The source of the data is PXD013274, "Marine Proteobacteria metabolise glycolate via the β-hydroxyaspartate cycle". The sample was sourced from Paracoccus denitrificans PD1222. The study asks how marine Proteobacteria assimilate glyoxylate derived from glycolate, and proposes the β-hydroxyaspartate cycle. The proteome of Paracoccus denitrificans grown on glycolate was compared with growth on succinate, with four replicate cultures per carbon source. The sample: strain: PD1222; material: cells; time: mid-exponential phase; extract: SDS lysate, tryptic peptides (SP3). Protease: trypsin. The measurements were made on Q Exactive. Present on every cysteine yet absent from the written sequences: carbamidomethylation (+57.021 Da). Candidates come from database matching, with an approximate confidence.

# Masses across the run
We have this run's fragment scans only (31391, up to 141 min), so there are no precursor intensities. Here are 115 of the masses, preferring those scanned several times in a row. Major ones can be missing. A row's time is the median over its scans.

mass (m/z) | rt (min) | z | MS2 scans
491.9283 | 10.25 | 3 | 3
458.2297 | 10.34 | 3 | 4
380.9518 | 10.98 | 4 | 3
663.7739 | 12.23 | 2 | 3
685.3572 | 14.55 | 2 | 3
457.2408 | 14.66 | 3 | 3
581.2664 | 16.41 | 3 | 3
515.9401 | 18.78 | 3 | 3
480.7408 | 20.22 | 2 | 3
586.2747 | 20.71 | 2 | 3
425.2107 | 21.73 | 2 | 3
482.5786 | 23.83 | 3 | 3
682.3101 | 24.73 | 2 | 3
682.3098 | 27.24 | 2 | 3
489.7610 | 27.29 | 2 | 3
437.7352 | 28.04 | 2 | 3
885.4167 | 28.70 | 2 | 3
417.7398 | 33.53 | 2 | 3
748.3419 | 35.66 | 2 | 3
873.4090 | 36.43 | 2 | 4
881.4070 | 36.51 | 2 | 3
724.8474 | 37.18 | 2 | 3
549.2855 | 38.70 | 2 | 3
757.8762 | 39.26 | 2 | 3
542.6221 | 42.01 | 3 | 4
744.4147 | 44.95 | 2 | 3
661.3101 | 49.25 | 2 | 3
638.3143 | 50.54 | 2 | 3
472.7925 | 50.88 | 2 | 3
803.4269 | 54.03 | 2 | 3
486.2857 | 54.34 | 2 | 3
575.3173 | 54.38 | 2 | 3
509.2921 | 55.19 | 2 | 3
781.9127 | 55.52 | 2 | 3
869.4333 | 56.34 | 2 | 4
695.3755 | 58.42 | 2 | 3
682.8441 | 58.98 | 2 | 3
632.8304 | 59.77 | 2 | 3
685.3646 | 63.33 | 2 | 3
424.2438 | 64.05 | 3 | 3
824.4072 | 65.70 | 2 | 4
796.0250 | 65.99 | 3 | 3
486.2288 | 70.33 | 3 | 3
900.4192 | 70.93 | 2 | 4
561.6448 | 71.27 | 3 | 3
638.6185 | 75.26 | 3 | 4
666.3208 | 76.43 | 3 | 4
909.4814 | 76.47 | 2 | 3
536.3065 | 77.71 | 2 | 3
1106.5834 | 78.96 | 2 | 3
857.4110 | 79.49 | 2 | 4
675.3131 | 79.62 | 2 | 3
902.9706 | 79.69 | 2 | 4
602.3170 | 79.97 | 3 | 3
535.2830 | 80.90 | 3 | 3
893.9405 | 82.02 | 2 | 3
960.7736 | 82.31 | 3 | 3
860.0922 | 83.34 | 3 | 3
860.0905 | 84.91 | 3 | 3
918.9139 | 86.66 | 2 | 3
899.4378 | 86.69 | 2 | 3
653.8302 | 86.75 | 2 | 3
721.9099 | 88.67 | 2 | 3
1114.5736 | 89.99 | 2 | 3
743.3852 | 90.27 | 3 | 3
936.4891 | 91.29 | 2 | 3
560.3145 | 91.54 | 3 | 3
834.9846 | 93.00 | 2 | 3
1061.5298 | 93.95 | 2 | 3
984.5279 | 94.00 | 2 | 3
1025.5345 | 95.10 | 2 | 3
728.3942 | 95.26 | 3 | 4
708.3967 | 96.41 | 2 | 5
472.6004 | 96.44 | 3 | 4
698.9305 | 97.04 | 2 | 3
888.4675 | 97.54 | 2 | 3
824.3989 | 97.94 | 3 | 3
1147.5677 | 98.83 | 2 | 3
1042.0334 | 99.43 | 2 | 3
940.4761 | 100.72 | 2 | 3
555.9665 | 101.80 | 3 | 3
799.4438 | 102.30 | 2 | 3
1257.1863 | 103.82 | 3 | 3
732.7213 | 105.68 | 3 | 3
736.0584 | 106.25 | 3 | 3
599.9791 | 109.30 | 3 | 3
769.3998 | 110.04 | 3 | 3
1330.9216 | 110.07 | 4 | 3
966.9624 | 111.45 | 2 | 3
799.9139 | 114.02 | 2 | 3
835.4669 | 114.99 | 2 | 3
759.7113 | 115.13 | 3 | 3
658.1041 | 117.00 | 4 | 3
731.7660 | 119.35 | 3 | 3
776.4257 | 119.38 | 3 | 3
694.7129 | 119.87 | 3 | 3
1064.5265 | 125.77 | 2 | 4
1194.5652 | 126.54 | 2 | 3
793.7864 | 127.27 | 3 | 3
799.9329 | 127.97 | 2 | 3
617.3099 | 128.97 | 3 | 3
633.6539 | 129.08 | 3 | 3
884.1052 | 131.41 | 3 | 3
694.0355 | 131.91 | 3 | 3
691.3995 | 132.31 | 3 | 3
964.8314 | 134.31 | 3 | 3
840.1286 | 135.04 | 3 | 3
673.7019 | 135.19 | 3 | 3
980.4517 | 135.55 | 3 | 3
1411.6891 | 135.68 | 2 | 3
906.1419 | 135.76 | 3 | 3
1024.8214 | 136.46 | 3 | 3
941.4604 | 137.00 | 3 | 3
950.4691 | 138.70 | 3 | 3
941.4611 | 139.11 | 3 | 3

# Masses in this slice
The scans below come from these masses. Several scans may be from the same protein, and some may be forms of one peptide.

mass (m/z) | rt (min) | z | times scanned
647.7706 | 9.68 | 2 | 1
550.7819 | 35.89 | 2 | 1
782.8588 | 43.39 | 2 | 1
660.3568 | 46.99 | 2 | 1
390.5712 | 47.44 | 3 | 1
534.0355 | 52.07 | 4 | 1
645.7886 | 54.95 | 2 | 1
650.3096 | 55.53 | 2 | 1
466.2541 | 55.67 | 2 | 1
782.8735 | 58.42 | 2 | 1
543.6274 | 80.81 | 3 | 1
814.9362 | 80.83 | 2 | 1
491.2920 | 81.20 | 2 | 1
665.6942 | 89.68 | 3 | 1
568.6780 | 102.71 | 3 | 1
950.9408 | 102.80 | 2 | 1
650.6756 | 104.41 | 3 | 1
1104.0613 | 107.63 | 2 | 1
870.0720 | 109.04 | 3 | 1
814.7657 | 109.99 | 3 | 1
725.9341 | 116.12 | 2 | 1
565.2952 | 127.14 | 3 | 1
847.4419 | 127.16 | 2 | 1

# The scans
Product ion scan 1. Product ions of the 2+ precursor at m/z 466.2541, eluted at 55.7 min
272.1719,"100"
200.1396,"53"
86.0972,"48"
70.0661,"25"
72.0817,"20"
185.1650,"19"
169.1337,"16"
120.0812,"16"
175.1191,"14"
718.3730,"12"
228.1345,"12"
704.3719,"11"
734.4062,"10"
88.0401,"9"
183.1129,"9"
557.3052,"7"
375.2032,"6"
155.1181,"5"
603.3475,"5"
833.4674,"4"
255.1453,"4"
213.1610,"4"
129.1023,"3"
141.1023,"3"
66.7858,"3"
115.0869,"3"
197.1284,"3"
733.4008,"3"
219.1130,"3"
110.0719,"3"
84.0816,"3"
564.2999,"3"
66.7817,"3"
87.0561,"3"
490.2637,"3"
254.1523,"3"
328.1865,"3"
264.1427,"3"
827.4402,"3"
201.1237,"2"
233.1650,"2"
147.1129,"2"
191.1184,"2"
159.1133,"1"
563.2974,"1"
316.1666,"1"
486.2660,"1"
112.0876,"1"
Assignments:
mz,ion
70.07,immonium P
72.08,immonium V
86.10,immonium L/I
87.06,a1
88.04,immonium D
112.09,immonium R-NH3
120.08,immonium F
175.12,y1
191.12,int. FA-CO
200.14,a2
219.11,int. FA
228.13,b2
255.15,y2-NH3
272.17,y2
375.20,b3
486.27,y4
557.31,y5
704.37,y6
Rank 1: NLFAVDPR (0.99)
From: Cobaltochelatase CobN subunit (Pden_2532, A1B525)
Probably mixed in: VIDLSLDR, charge 2, m/z 465.77; its peaks: b2 213.16, b3 328.19, y4 490.26, y5 603.35, y6 718.37

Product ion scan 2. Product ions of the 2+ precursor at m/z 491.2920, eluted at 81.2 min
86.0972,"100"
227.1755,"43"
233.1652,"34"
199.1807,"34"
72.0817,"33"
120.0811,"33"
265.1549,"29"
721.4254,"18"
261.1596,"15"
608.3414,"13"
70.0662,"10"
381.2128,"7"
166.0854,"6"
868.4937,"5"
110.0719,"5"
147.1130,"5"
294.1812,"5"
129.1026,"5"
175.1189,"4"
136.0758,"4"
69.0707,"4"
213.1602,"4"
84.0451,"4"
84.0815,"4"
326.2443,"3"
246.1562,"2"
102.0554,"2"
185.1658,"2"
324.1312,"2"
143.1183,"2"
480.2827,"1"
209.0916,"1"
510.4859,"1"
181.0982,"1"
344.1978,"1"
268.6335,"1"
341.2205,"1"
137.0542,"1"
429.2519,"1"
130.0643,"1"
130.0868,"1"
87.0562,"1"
Assignments:
mz,ion
72.08,immonium V
84.08,immonium K-NH3
86.10,immonium L/I
120.08,immonium F
129.10,y1-H2O
130.09,y1-NH3
147.11,y1
233.17,a2
261.16,b2
294.18,y2
341.22,int. LGAV
381.21,y3
480.28,y4
608.34,y6
721.43,y7
868.49,y8
Rank 1: IFLGAVSFK (0.99)
From: Cobaltochelatase CobN subunit (Pden_2532, A1B525)

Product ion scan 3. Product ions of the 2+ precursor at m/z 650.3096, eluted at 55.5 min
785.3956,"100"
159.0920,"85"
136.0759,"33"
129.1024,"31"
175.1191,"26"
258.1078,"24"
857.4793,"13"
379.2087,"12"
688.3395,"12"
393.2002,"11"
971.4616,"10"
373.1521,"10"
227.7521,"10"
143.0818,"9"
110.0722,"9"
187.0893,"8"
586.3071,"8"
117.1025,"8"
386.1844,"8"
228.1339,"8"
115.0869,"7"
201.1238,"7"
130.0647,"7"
Assignments:
mz,ion
115.09,a2
143.08,b2
159.09,immonium W
175.12,y1
373.15,int. WGE
379.21,y3
386.18,b4
393.20,y7^2+
688.34,y6
785.40,y7
971.46,y9
Rank 1: AAWGEPPPDGFR (0.99)
From: Cobaltochelatase CobN subunit (Pden_2532, A1B525)

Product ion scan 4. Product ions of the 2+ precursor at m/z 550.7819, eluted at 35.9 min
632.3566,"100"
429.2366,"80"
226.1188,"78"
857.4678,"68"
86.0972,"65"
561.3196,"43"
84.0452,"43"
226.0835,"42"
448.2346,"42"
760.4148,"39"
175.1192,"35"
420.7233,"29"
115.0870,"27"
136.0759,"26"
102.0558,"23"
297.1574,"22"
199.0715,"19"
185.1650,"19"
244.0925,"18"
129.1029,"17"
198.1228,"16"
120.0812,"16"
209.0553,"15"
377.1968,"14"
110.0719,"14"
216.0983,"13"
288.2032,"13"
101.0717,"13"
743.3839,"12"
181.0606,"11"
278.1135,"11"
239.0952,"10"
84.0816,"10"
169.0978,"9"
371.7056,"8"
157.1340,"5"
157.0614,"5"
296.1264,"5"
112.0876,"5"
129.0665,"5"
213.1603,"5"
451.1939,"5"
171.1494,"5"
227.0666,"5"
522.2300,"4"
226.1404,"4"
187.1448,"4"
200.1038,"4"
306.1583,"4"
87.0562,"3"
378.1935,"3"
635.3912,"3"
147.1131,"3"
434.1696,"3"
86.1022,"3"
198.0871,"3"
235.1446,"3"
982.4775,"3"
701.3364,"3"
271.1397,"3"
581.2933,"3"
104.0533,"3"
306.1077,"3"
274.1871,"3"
Assignments:
mz,ion
84.05,immonium E-H2O
86.10,immonium L/I
87.06,immonium N
101.07,immonium Q
102.06,a1
104.05,immonium M
112.09,immonium R-NH3
175.12,y1
198.12,int. PQ-CO
200.10,int. QA
216.10,a2
226.08,b2-H2O
226.12,int. PQ
227.07,b2-NH3
244.09,b2
297.16,int. PQA
306.16,y2
377.20,y3
420.72,y8-NH3^2+
429.24,y8^2+
448.23,y4
451.19,b4-H2O
522.23,b5-H2O
561.32,y5
632.36,y6
743.38,y7-NH3
760.41,y7
857.47,y8
Rank 1: ENPQALAAMR (0.99)
From: Cobaltochelatase CobN subunit (Pden_2532, A1B525)

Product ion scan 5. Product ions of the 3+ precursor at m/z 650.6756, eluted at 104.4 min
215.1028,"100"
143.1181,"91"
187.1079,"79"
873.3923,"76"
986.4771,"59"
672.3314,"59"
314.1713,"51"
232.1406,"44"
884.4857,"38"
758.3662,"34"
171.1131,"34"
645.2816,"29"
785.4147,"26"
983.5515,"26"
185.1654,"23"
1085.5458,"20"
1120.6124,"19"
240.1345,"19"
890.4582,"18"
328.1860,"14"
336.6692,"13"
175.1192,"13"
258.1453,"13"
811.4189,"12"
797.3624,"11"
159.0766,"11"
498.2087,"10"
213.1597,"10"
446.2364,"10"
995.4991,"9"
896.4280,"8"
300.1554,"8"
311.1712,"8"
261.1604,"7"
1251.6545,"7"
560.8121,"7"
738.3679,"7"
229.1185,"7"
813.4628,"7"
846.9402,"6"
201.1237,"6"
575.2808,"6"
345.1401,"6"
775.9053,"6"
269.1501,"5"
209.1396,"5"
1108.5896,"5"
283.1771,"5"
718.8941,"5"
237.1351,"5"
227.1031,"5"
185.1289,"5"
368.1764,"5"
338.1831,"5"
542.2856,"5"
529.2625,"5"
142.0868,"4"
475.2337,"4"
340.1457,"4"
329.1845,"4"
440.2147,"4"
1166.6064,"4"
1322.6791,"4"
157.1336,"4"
Assignments:
mz,ion
143.12,a2
157.13,int. LA-CO
159.08,int. SA
171.11,b2
175.12,y1
185.13,int. LA
185.17,int. VL-CO
201.12,int. LS
209.14,int. HV-CO
213.16,int. VL
227.10,int. PE
229.12,int. DL
232.14,y2
237.14,int. HV
240.13,b3-H2O
258.15,b3
300.16,int. ADL
311.17,b4-H2O
329.18,b4
336.67,y6^2+
340.15,int. AMH
345.14,int. SAAD
368.18,int. MHV
446.24,y4
475.23,b10-H2O^2+
560.81,y10^2+
575.28,y5
672.33,y6
775.91,y14^2+
785.41,y7
811.42,y15^2+
846.94,y16^2+
884.49,y8
890.46,y17^2+
983.55,y9
1120.61,y10
1251.65,y11
1322.68,y12
Rank 1: GLSAADLAMHVVLPEVDGR (0.99)
From: Cobaltochelatase CobN subunit (Pden_2532, A1B525)
Probably mixed in: DVVIDIFCYR, charge 2, m/z 650.32; its peaks: b2 215.10, b3 314.17, y2 338.18, b5 542.29, y4 645.28, y5 758.37, y6 873.39, y7 986.48, y8 1085.55

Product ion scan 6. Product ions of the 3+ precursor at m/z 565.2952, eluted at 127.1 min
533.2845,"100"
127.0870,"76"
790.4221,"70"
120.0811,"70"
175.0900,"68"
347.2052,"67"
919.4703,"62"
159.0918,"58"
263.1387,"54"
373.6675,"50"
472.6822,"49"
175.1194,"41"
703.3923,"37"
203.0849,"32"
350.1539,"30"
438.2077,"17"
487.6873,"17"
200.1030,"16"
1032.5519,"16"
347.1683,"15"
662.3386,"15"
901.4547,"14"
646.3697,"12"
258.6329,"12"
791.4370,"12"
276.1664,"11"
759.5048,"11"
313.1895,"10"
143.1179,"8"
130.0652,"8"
Assignments:
mz,ion
120.08,immonium F
159.09,immonium W
175.09,a2
175.12,y1
200.10,int. AQ
203.08,b2
258.63,y4-NH3^2+
276.17,y2
313.19,int. AQL
347.21,y3
350.15,b3
533.28,y4
646.37,y5
662.34,b6
703.39,y6
790.42,y7
901.45,y8-H2O
919.47,y8
1032.55,y9
Rank 1: AMFAQLLESGLWATR (0.99)
From: Cobaltochelatase CobN subunit (Pden_2532, A1B525)

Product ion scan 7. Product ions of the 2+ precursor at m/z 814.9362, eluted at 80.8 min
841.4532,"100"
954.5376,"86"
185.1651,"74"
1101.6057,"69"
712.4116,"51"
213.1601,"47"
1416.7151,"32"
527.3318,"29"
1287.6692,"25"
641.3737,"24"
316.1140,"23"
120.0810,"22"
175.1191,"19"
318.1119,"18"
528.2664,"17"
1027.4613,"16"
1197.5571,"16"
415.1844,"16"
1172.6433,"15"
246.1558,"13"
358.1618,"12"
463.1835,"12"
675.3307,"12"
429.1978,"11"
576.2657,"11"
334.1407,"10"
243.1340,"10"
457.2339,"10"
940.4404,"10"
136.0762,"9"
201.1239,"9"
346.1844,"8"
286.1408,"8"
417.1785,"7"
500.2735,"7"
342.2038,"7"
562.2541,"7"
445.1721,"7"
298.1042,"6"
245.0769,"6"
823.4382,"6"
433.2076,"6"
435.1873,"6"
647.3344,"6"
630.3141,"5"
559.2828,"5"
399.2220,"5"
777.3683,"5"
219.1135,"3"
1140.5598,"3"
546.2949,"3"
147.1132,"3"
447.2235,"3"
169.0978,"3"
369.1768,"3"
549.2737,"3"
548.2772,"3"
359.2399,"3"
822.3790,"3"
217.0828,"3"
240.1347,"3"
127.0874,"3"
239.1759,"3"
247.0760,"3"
Assignments:
mz,ion
120.08,immonium F
169.10,int. PA
175.12,y1
185.17,a2
213.16,b2
217.08,int. ED-CO
219.11,int. AF
243.13,int. IE
245.08,int. ED
246.16,y2
298.10,int. EDA-H2O
316.11,int. EDA
334.14,int. DAF
342.20,b3
358.16,int. IED
359.24,y3
429.20,int. IEDA
447.22,int. DAFI
457.23,b4
463.18,int. EDAF
500.27,a5
527.33,y5
528.27,b5
641.37,y6
675.33,b6
712.41,y7
823.44,y8-H2O
841.45,y8
954.54,y9
1101.61,y10
1172.64,y11
1287.67,y12
1416.72,y13
Rank 1: VIEDAFIEANPALAR (0.99)
From: Ribonuclease T2 (Pden_2259, A1B4A7)

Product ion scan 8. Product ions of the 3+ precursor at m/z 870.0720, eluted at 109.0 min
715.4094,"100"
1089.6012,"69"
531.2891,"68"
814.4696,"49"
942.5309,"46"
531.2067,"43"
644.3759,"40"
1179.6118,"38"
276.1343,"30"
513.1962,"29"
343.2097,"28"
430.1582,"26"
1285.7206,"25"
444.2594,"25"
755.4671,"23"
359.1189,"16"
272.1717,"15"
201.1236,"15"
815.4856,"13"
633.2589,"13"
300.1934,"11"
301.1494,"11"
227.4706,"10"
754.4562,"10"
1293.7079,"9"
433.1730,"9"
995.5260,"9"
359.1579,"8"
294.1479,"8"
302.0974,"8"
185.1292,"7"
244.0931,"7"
Assignments:
mz,ion
185.13,int. AL
201.12,int. LS
244.09,int. DAG
272.17,y2
276.13,int. FQ
301.15,int. AGAT
302.10,b3
343.21,y3
359.12,b4
430.16,b5
444.26,y4
513.20,b6-H2O
531.21,b6
531.29,y5
644.38,y6
715.41,y7
814.47,y8
942.53,y9
1089.60,y10
1285.72,y12
Rank 1: DDAGATPFDGTDCPVFQVALSTAPR (0.99)
From: Cobaltochelatase CobN subunit (Pden_2532, A1B525)

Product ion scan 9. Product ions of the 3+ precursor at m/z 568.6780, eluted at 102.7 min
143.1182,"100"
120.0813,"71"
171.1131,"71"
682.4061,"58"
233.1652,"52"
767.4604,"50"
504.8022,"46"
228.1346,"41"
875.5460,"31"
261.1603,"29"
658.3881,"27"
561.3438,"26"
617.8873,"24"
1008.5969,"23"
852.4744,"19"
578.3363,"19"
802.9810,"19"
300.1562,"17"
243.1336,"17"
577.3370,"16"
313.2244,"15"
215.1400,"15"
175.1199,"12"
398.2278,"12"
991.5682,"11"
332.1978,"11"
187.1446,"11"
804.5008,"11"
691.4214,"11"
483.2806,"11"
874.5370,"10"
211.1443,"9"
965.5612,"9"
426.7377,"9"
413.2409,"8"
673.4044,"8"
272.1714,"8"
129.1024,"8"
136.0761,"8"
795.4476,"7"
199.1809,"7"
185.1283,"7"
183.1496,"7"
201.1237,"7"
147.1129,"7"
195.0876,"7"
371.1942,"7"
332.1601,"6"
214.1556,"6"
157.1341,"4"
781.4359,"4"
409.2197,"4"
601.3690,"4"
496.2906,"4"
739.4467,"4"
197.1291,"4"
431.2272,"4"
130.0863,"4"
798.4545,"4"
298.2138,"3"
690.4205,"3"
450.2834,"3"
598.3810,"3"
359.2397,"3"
Assignments:
mz,ion
143.12,a2
157.13,int. LA-CO
171.11,b2
175.12,y1
183.15,int. LP-CO
185.13,int. LA
211.14,int. LP
215.14,int. IE-CO
228.13,b3
243.13,int. IE
272.17,y2
300.16,int. GIE
371.19,int. AGIE
413.24,int. GIEI
496.29,y9-NH3^2+
504.80,y9^2+
561.34,y10^2+
598.38,y5
617.89,y11^2+
673.40,y12-H2O^2+
682.41,y12^2+
767.46,y14^2+
781.44,y7-NH3
798.45,y7
802.98,y15^2+
991.57,y9-NH3
1008.60,y9
Rank 1: VAGIEILPLAELGRPR (0.99)
From: Cobaltochelatase CobN subunit (Pden_2532, A1B525)

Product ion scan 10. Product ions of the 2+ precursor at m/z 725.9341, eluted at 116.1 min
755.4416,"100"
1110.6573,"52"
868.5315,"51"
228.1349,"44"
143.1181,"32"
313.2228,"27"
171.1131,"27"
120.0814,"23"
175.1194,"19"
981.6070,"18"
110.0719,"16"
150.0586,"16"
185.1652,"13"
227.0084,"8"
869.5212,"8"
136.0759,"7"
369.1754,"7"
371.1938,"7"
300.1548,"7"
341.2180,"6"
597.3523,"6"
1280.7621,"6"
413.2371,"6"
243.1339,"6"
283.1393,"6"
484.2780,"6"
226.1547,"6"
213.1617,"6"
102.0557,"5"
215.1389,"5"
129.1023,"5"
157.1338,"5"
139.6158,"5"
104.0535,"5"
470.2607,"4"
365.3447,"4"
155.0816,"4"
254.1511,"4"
Against scan 9, the neutral mass is about 253.16 Da lighter. The peaks in common include scan 9's b2, b3 and y1. Shifted by that mass: scan 9's y9 to 755.44 (y7 here).
Assignments:
mz,ion
102.06,immonium E
143.12,a2
171.11,b2
175.12,y1
215.14,int. IE-CO
228.13,b3
243.13,int. IE
300.15,int. GIE
313.22,a4
341.22,b4
371.19,int. AGIE
413.24,int. GIEI
470.26,b5
755.44,y7
868.53,y8
981.61,y9
1110.66,y10
1280.76,y12
Rank 1: VAGIEILPLAELGR (0.99)
From: Cobaltochelatase CobN subunit (Pden_2532, A1B525)

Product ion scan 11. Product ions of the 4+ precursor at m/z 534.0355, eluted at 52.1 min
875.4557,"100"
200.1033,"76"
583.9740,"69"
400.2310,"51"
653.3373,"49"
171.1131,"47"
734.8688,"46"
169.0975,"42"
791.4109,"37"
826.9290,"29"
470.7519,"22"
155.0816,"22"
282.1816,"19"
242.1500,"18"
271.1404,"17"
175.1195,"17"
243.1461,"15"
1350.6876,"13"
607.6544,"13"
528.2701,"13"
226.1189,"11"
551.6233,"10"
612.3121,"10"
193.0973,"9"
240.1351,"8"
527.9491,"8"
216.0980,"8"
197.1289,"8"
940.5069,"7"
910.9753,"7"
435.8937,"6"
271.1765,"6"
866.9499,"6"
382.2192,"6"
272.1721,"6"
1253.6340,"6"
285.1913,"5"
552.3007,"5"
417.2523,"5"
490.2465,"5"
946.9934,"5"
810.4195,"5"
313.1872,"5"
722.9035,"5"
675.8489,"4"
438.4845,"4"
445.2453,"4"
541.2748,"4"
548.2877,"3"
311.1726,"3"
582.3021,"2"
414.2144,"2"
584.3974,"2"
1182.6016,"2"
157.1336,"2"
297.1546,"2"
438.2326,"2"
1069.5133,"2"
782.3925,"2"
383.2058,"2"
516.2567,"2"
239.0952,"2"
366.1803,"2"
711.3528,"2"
Assignments:
mz,ion
169.10,int. AP
171.11,b2
175.12,y1
200.10,int. GAA
226.12,int. QP
240.14,int. AAP
242.15,b3
271.14,int. GAAA
272.17,y2
282.18,int. PAL
285.19,a4
311.17,int. AAAP
313.19,b4
366.18,int. HLD
382.22,y3-H2O
383.21,y3-NH3
400.23,y3
414.21,int. LYH
435.89,y11^3+
445.25,int. PALY
470.75,y8^2+
490.25,y12^3+
528.27,y9^2+
551.62,y14^3+
582.30,int. PALYH
583.97,y15^3+
607.65,y16^3+
612.31,y5
653.34,y11^2+
734.87,y12^2+
791.41,y13^2+
826.93,y14^2+
866.95,y15-NH3^2+
875.46,y15^2+
910.98,y16^2+
Rank 1: IGAAAPALYHLDATRPDQPR (0.99)
From: Cobaltochelatase CobN subunit (Pden_2532, A1B525)

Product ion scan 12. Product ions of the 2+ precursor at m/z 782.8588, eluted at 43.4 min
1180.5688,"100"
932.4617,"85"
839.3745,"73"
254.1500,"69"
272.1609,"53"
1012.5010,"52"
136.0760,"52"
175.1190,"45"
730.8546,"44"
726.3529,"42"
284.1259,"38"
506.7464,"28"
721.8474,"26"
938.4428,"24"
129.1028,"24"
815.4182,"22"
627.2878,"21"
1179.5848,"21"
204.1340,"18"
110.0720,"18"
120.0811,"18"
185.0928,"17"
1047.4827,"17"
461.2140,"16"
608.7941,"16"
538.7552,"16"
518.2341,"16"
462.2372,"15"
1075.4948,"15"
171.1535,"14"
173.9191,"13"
Assignments:
mz,ion
110.07,immonium H
120.08,immonium F
129.10,y1-H2O
136.08,immonium Y
204.13,y2
461.21,y4
518.23,y5
627.29,b6
726.35,b7
839.37,y8
938.44,y9
1047.48,b10
1075.49,y10
Rank 1: FGDGLHVYGTGPCGK (0.90)
From: Cobaltochelatase CobN subunit (Pden_2532, A1B525)

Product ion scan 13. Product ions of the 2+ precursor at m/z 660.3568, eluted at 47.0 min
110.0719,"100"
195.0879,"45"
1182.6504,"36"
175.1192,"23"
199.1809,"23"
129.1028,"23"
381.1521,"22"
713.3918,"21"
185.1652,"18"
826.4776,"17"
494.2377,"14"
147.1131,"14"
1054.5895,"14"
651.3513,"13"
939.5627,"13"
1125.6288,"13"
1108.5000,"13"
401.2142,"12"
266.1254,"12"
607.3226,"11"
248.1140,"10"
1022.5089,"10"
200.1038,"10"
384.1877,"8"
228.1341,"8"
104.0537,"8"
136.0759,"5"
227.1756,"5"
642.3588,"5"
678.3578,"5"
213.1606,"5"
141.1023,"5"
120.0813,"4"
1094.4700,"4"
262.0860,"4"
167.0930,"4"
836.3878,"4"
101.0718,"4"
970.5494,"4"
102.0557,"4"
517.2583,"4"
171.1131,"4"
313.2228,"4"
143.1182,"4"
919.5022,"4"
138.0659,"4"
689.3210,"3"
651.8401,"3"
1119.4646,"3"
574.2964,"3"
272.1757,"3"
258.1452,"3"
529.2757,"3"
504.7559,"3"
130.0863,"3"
Assignments:
mz,ion
101.07,immonium Q
102.06,immonium E
110.07,immonium H
167.09,a2
175.12,y1
195.09,b2
199.18,int. LI-CO
227.18,int. LI
248.11,b3-H2O
266.13,b3
381.15,b4
384.19,y3-NH3
401.21,y3
494.24,b5
529.28,y4
607.32,b6
642.36,y5
651.35,p-H2O^2+
651.84,p-NH3^2+
678.36,b7
713.39,y6
826.48,y7
919.50,b9
939.56,y8
1054.59,y9
1125.63,y10
1182.65,y11
Rank 1: HGADLIALQPER (0.99)
From: Cobaltochelatase CobN subunit (Pden_2532, A1B525)

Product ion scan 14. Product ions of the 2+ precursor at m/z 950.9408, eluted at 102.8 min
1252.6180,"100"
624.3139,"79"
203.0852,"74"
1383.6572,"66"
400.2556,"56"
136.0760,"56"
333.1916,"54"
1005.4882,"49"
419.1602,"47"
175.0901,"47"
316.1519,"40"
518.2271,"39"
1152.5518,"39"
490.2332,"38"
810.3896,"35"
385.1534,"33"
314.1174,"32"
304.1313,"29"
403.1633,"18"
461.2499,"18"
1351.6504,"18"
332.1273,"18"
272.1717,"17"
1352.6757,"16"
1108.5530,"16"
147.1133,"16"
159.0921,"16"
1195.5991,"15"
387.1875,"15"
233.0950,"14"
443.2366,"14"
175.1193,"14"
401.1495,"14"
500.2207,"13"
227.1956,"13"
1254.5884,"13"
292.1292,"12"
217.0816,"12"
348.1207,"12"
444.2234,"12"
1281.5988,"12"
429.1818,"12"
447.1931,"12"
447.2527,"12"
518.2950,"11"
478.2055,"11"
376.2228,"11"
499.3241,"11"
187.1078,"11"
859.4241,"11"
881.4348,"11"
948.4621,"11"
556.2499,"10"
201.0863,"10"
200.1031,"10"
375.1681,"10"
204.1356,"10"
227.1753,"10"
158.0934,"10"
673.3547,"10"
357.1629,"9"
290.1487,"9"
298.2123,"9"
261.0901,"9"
Assignments:
mz,ion
136.08,immonium Y
147.11,y1
159.09,immonium W
175.09,a2
203.09,b2
217.08,int. TD
233.10,int. MT
292.13,int. YQ
304.13,b3
316.15,int. TDV
333.19,y2
348.12,int. MTD
375.17,int. VMGS
401.15,b4-H2O
403.16,int. DVMG
419.16,b4
444.22,y3-NH3
447.19,int. MTDV
461.25,y3
478.21,int. WYQ
490.23,a5
500.22,b5-H2O
518.23,b5
624.31,y4
810.39,y5
881.43,y6
1108.55,y9
1195.60,y10
1252.62,y11
1383.66,y12
Rank 1: AMTDVMGSGGLAWYQWK (0.99)
From: Ribonuclease T2 (Pden_2259, A1B4A7)

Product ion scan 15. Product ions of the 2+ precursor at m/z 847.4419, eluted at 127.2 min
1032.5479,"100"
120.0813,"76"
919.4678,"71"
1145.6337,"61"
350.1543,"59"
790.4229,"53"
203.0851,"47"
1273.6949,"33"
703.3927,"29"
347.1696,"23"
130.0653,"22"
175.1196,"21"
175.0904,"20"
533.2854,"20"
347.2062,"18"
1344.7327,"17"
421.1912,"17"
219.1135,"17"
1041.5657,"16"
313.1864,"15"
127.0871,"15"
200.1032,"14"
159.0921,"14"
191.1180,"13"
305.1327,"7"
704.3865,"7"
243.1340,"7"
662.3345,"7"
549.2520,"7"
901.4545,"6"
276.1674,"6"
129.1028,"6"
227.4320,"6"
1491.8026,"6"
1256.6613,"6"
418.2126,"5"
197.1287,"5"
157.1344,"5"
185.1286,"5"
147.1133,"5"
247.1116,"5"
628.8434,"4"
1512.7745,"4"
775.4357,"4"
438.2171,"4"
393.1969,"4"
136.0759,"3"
Same neutral mass as scan 6, at another charge and at about the same time. Recurring here: scan 6's y1, y2, y3, y4, y6, y7, y8 and y9.
Assignments:
mz,ion
120.08,immonium F
159.09,immonium W
175.09,a2
175.12,y1
191.12,int. FA-CO
200.10,int. AQ
203.09,b2
219.11,int. FA
243.13,int. LE
276.17,y2
313.19,int. AQL
347.17,int. FAQ
347.21,y3
350.15,b3
393.20,a4
421.19,b4
533.29,y4
549.25,b5
628.84,y11-NH3^2+
662.33,b6
703.39,y6
790.42,y7
901.45,y8-H2O
919.47,y8
1032.55,y9
1145.63,y10
1256.66,y11-NH3
1273.69,y11
1344.73,y12
1491.80,y13
Rank 1: AMFAQLLESGLWATR (0.99)
From: Cobaltochelatase CobN subunit (Pden_2532, A1B525)

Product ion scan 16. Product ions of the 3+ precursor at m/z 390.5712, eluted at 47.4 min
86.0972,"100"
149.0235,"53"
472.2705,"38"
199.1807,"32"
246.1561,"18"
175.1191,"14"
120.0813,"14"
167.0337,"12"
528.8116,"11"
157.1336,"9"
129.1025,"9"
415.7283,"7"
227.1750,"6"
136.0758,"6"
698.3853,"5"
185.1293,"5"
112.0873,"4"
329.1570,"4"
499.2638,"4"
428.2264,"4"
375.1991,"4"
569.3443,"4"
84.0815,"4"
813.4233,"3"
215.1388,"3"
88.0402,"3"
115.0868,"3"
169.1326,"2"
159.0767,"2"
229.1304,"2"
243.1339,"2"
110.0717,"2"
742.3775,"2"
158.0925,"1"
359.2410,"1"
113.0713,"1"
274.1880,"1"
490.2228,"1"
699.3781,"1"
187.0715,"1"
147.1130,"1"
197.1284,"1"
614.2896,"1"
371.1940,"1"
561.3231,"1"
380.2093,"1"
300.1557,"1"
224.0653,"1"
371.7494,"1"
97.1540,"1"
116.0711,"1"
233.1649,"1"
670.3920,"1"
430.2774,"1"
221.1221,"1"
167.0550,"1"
Assignments:
mz,ion
86.10,immonium L/I
88.04,immonium D
112.09,immonium R-NH3
157.13,int. LA-CO
158.09,y1-NH3
175.12,y1
185.13,int. LA
199.18,a2
227.18,b2
229.13,y2-NH3
246.16,y2
375.20,y3
380.21,y6^2+
415.73,y7^2+
472.27,y8^2+
490.22,y4
528.81,y9^2+
742.38,y6-NH3
813.42,y7-NH3
Rank 1: LILAIRDEAR (0.99)
From: Cobaltochelatase CobN subunit (Pden_2532, A1B525)

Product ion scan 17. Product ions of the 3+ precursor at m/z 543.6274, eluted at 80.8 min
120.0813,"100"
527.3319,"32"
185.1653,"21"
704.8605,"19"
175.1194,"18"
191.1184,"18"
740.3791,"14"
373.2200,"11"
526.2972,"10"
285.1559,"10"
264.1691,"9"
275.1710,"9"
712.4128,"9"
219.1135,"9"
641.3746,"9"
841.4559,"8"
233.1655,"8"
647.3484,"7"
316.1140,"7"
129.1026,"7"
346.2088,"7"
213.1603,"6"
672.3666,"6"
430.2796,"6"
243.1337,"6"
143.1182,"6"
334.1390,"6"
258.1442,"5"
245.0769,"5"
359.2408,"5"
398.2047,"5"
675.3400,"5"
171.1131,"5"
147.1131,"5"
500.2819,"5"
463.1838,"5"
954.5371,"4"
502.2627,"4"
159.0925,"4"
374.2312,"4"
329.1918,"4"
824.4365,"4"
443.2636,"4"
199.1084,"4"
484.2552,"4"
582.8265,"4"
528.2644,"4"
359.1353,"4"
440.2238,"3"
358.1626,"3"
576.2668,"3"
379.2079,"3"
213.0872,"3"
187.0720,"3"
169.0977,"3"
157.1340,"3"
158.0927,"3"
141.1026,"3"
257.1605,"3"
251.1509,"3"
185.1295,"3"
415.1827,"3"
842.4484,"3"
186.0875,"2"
Same neutral mass as scan 7, in a different charge state and at about the same time. The peaks in common include that scan's b6, y1, y3, y5, y6, y7, y8 and y9.
Assignments:
mz,ion
120.08,immonium F
141.10,int. PA-CO
157.13,int. AL-CO
158.09,y1-NH3
169.10,int. PA
175.12,y1
185.13,int. AL
185.17,a2
186.09,int. AN
187.07,int. DA
191.12,int. AF-CO
213.16,b2
219.11,int. AF
243.13,int. IE
245.08,int. ED
264.17,y5^2+
316.11,int. EDA
334.14,int. DAF
358.16,int. IED
359.24,y3
430.28,y4
463.18,int. EDAF
527.33,y5
528.26,b5
641.37,y6
675.34,b6
712.41,y7
841.46,y8
954.54,y9
Rank 1: VIEDAFIEANPALAR (0.99)
From: Ribonuclease T2 (Pden_2259, A1B4A7)

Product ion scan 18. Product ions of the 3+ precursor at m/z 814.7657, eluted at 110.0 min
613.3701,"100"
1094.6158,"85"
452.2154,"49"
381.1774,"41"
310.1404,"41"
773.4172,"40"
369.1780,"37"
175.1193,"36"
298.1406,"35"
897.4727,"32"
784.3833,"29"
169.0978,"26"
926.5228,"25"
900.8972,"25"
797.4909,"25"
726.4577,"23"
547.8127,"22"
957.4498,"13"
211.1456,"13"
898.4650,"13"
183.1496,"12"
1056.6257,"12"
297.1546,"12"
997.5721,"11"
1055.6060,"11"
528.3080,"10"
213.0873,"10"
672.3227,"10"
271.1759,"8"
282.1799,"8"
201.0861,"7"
Assignments:
mz,ion
169.10,int. AP
175.12,y1
183.15,int. LP-CO
201.09,int. EA
211.15,int. LP
213.09,int. PD
282.18,int. AIP
298.14,int. PAE
310.14,int. PPD
369.18,int. APAE
381.18,int. PPDA
452.22,int. PPDAA
547.81,y10^2+
613.37,y5
726.46,y6
773.42,y15^2+
784.38,b9
797.49,y7
897.47,b10
926.52,y8
997.57,y9
1094.62,y10
Rank 1: AAGVEADLGLPPDAAPAEAIPLIDR (0.90)
From: Cobaltochelatase CobN subunit (Pden_2532, A1B525)

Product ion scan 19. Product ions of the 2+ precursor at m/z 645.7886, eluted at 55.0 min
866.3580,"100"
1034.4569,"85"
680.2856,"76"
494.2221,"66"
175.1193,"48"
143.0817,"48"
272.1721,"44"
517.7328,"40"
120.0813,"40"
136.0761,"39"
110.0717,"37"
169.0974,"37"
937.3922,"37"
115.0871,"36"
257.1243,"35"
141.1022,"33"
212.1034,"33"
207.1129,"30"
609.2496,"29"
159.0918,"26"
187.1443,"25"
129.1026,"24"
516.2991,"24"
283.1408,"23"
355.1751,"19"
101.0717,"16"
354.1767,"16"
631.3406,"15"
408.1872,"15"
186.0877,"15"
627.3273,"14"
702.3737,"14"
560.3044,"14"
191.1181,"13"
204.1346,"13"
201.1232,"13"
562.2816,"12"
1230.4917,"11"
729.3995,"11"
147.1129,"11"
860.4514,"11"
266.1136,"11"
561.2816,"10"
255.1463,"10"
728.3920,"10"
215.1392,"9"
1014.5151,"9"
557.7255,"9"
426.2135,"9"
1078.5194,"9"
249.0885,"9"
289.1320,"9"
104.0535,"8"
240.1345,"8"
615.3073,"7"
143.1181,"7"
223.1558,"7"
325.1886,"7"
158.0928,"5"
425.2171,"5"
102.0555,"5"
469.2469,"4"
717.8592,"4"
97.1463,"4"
Assignments:
mz,ion
104.05,immonium M
115.09,a2
141.10,int. PA-CO
143.08,b2
158.09,y1-NH3
159.09,immonium W
169.10,int. PA
175.12,y1
186.09,int. AN
212.10,int. NP
257.12,b3
283.14,int. ANP
289.13,y2-NH3
354.18,b4
355.18,int. PAW
408.19,b5-NH3
425.22,b5
426.21,int. PAWA
494.22,y4
517.73,y9^2+
609.25,y5
680.29,y6
866.36,y7
1034.46,y9
Rank 1: AANPAWADGMMR (0.99)
From: Cobaltochelatase CobN subunit (Pden_2532, A1B525)

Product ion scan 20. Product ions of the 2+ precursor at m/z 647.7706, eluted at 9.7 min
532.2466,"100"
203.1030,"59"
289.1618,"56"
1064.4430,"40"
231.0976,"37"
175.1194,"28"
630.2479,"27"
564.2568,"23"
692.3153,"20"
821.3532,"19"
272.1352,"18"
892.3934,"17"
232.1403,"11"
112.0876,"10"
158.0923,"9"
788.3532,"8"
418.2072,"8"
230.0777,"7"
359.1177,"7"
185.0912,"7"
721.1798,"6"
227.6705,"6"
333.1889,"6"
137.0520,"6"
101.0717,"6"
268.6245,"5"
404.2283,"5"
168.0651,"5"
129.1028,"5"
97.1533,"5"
Assignments:
mz,ion
101.07,immonium Q
112.09,immonium R-NH3
158.09,y1-NH3
175.12,y1
203.10,a2
231.10,b2
232.14,y2
333.19,y3
404.23,y4
564.26,y5
692.32,y6
821.35,y7
892.39,y8
1064.44,y10
Rank 1: TEGDAEQCATGR (0.99)
From: Ribonuclease T2 (Pden_2259, A1B4A7)

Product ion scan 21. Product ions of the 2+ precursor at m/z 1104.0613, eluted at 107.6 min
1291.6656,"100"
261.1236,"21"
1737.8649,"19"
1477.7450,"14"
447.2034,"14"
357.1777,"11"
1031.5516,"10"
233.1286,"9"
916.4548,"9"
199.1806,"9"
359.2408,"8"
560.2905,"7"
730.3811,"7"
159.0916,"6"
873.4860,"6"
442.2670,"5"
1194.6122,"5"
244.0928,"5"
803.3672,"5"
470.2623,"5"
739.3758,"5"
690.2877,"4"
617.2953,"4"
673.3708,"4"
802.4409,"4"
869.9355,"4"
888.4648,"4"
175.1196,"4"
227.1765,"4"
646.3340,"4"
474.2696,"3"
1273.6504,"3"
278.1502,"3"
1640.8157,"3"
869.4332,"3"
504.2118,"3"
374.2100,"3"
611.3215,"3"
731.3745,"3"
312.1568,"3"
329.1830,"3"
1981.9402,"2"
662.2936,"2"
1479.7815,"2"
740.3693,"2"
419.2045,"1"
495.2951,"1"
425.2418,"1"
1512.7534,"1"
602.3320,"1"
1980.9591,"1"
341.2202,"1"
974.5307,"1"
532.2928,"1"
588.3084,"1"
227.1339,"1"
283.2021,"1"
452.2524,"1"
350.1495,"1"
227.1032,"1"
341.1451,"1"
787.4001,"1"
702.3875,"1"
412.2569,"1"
Assignments:
mz,ion
159.09,immonium W
175.12,y1
199.18,a2
227.10,int. EP
227.18,b2
233.13,int. PY-CO
244.09,int. QD
261.12,int. PY
329.18,int. SLQ
341.15,int. GGEP
341.22,b4
350.15,int. YW
357.18,int. LQD
359.24,y3
442.27,a5
447.20,int. PYW
452.25,b5-H2O
470.26,b5
474.27,y4
602.33,y5
646.33,y12^2+
702.39,a7
730.38,b7
739.38,y13^2+
802.44,y7
869.43,y15^2+
869.94,y15^2+ iso1
873.49,y8
888.46,a8
916.45,b8
974.53,y9
1031.55,y10
1194.61,y11
1273.65,y12-H2O
1291.67,y12
1477.75,y13
1640.82,y14
1737.86,y15
1980.96,y18
Rank 1: LIGGEPYWPYGTASLQDLAR (0.99)
From: Cobaltochelatase CobN subunit (Pden_2532, A1B525)

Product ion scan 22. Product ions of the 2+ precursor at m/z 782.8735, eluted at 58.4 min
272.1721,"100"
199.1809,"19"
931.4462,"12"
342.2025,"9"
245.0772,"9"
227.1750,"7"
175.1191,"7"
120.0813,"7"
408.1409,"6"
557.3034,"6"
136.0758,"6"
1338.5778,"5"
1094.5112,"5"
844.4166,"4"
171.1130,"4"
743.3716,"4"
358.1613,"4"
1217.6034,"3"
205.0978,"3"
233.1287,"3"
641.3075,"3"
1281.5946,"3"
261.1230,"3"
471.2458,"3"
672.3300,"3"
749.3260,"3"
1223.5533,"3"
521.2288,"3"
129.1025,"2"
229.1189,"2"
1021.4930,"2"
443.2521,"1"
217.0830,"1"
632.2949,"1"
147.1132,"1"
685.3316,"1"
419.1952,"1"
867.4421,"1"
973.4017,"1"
Assignments:
mz,ion
136.08,immonium Y
171.11,int. GL
175.12,y1
199.18,a2
217.08,int. DE-CO
227.18,b2
229.12,int. LD
245.08,int. DE
272.17,y2
342.20,b3
358.16,int. LDE
408.14,int. DEY
443.25,a4
471.25,b4
557.30,y5
672.33,y6
743.37,y7
844.42,y8
931.45,y9
1094.51,y10
1223.55,y11
1338.58,y12
Rank 1: LLDEYSTADGLDPR (0.90)
From: Cobaltochelatase CobN subunit (Pden_2532, A1B525)

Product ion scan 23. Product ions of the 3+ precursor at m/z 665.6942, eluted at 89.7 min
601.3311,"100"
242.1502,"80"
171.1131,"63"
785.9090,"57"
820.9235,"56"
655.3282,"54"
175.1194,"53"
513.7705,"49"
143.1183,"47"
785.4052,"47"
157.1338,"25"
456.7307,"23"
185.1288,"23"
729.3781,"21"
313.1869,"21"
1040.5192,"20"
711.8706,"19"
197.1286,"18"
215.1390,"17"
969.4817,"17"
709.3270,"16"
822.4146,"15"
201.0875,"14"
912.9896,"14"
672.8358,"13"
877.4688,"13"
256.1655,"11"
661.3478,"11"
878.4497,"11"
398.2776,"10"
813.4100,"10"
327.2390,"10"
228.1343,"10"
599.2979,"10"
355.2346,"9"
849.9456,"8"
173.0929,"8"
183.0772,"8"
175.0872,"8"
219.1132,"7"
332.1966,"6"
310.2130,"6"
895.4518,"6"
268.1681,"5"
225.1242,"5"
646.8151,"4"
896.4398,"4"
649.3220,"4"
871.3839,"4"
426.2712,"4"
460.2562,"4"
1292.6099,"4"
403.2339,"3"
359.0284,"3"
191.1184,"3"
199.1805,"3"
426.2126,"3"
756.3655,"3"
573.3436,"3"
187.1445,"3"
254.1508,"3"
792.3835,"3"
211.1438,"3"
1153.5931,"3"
Assignments:
mz,ion
143.12,a2
157.13,int. IA-CO
171.11,b2
175.12,y1
185.13,int. IA
187.14,int. TL-CO
191.12,int. AF-CO
197.13,int. TL-H2O
211.14,int. LP
215.14,int. TL
219.11,int. AF
242.15,b3
256.17,int. ALA
327.24,a4
332.20,int. LAF
355.23,b4
398.28,a5
403.23,y3
426.21,int. DGRP
426.27,b5
513.77,y9^2+
573.34,b6
601.33,y5
646.82,y12-NH3^2+
655.33,y12^2+
711.87,y13^2+
785.41,y14^2+
785.91,y14^2+ iso1
813.41,y7
820.92,y15^2+
877.47,y16^2+
912.99,y17^2+
Rank 1: GIALAFLPADGRPDPTLDR (0.99)
From: Cobaltochelatase CobN subunit (Pden_2532, A1B525)

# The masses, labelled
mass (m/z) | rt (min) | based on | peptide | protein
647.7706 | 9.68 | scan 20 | TEGDAEQCATGR | Ribonuclease T2 (A1B4A7)
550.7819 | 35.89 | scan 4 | ENPQALAAMR | Cobaltochelatase CobN subunit (A1B525)
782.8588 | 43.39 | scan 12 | FGDGLHVYGTGPCGK | Cobaltochelatase CobN subunit (A1B525)
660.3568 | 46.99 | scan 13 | HGADLIALQPER | Cobaltochelatase CobN subunit (A1B525)
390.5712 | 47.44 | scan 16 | LILAIRDEAR | Cobaltochelatase CobN subunit (A1B525)
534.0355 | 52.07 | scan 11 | IGAAAPALYHLDATRPDQPR | Cobaltochelatase CobN subunit (A1B525)
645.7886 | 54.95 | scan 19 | AANPAWADGMMR | Cobaltochelatase CobN subunit (A1B525)
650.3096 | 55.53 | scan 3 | AAWGEPPPDGFR | Cobaltochelatase CobN subunit (A1B525)
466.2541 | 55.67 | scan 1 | NLFAVDPR | Cobaltochelatase CobN subunit (A1B525)
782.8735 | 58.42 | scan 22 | LLDEYSTADGLDPR | Cobaltochelatase CobN subunit (A1B525)
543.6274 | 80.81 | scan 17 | VIEDAFIEANPALAR | Ribonuclease T2 (A1B4A7)
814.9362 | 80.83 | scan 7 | VIEDAFIEANPALAR | Ribonuclease T2 (A1B4A7)
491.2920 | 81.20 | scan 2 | IFLGAVSFK | Cobaltochelatase CobN subunit (A1B525)
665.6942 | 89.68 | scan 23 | GIALAFLPADGRPDPTLDR | Cobaltochelatase CobN subunit (A1B525)
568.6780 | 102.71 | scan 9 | VAGIEILPLAELGRPR | Cobaltochelatase CobN subunit (A1B525)
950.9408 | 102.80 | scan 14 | AMTDVMGSGGLAWYQWK | Ribonuclease T2 (A1B4A7)
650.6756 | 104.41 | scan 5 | GLSAADLAMHVVLPEVDGR | Cobaltochelatase CobN subunit (A1B525)
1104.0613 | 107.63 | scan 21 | LIGGEPYWPYGTASLQDLAR | Cobaltochelatase CobN subunit (A1B525)
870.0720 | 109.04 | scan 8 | DDAGATPFDGTDCPVFQVALSTAPR | Cobaltochelatase CobN subunit (A1B525)
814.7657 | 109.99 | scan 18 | AAGVEADLGLPPDAAPAEAIPLIDR | Cobaltochelatase CobN subunit (A1B525)
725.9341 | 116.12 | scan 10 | VAGIEILPLAELGR | Cobaltochelatase CobN subunit (A1B525)
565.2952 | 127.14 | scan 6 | AMFAQLLESGLWATR | Cobaltochelatase CobN subunit (A1B525)
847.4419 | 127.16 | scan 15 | AMFAQLLESGLWATR | Cobaltochelatase CobN subunit (A1B525)

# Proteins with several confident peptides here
- Scans 1, 2, 3, 4, 5, 6, 8, 9, 10, 11, 12, 13, 15, 16, 18, 19, 21, 22 and 23: 18 peptides of Cobaltochelatase CobN subunit (Pden_2532, A1B525). These scans cover residues 86-105, 108-126, 265-289, 298-325, 437-448, 454-465, 580-593, 598-632, 642-656, 692-699, 769-784, 925-944, 960-971 and 1022-1046 of its 1056 residues.
- Scans 7, 14, 17 and 20: 3 peptides of Ribonuclease T2 (Pden_2259, A1B4A7). These scans cover residues 41-52, 87-103 and 146-160 of its 206 residues.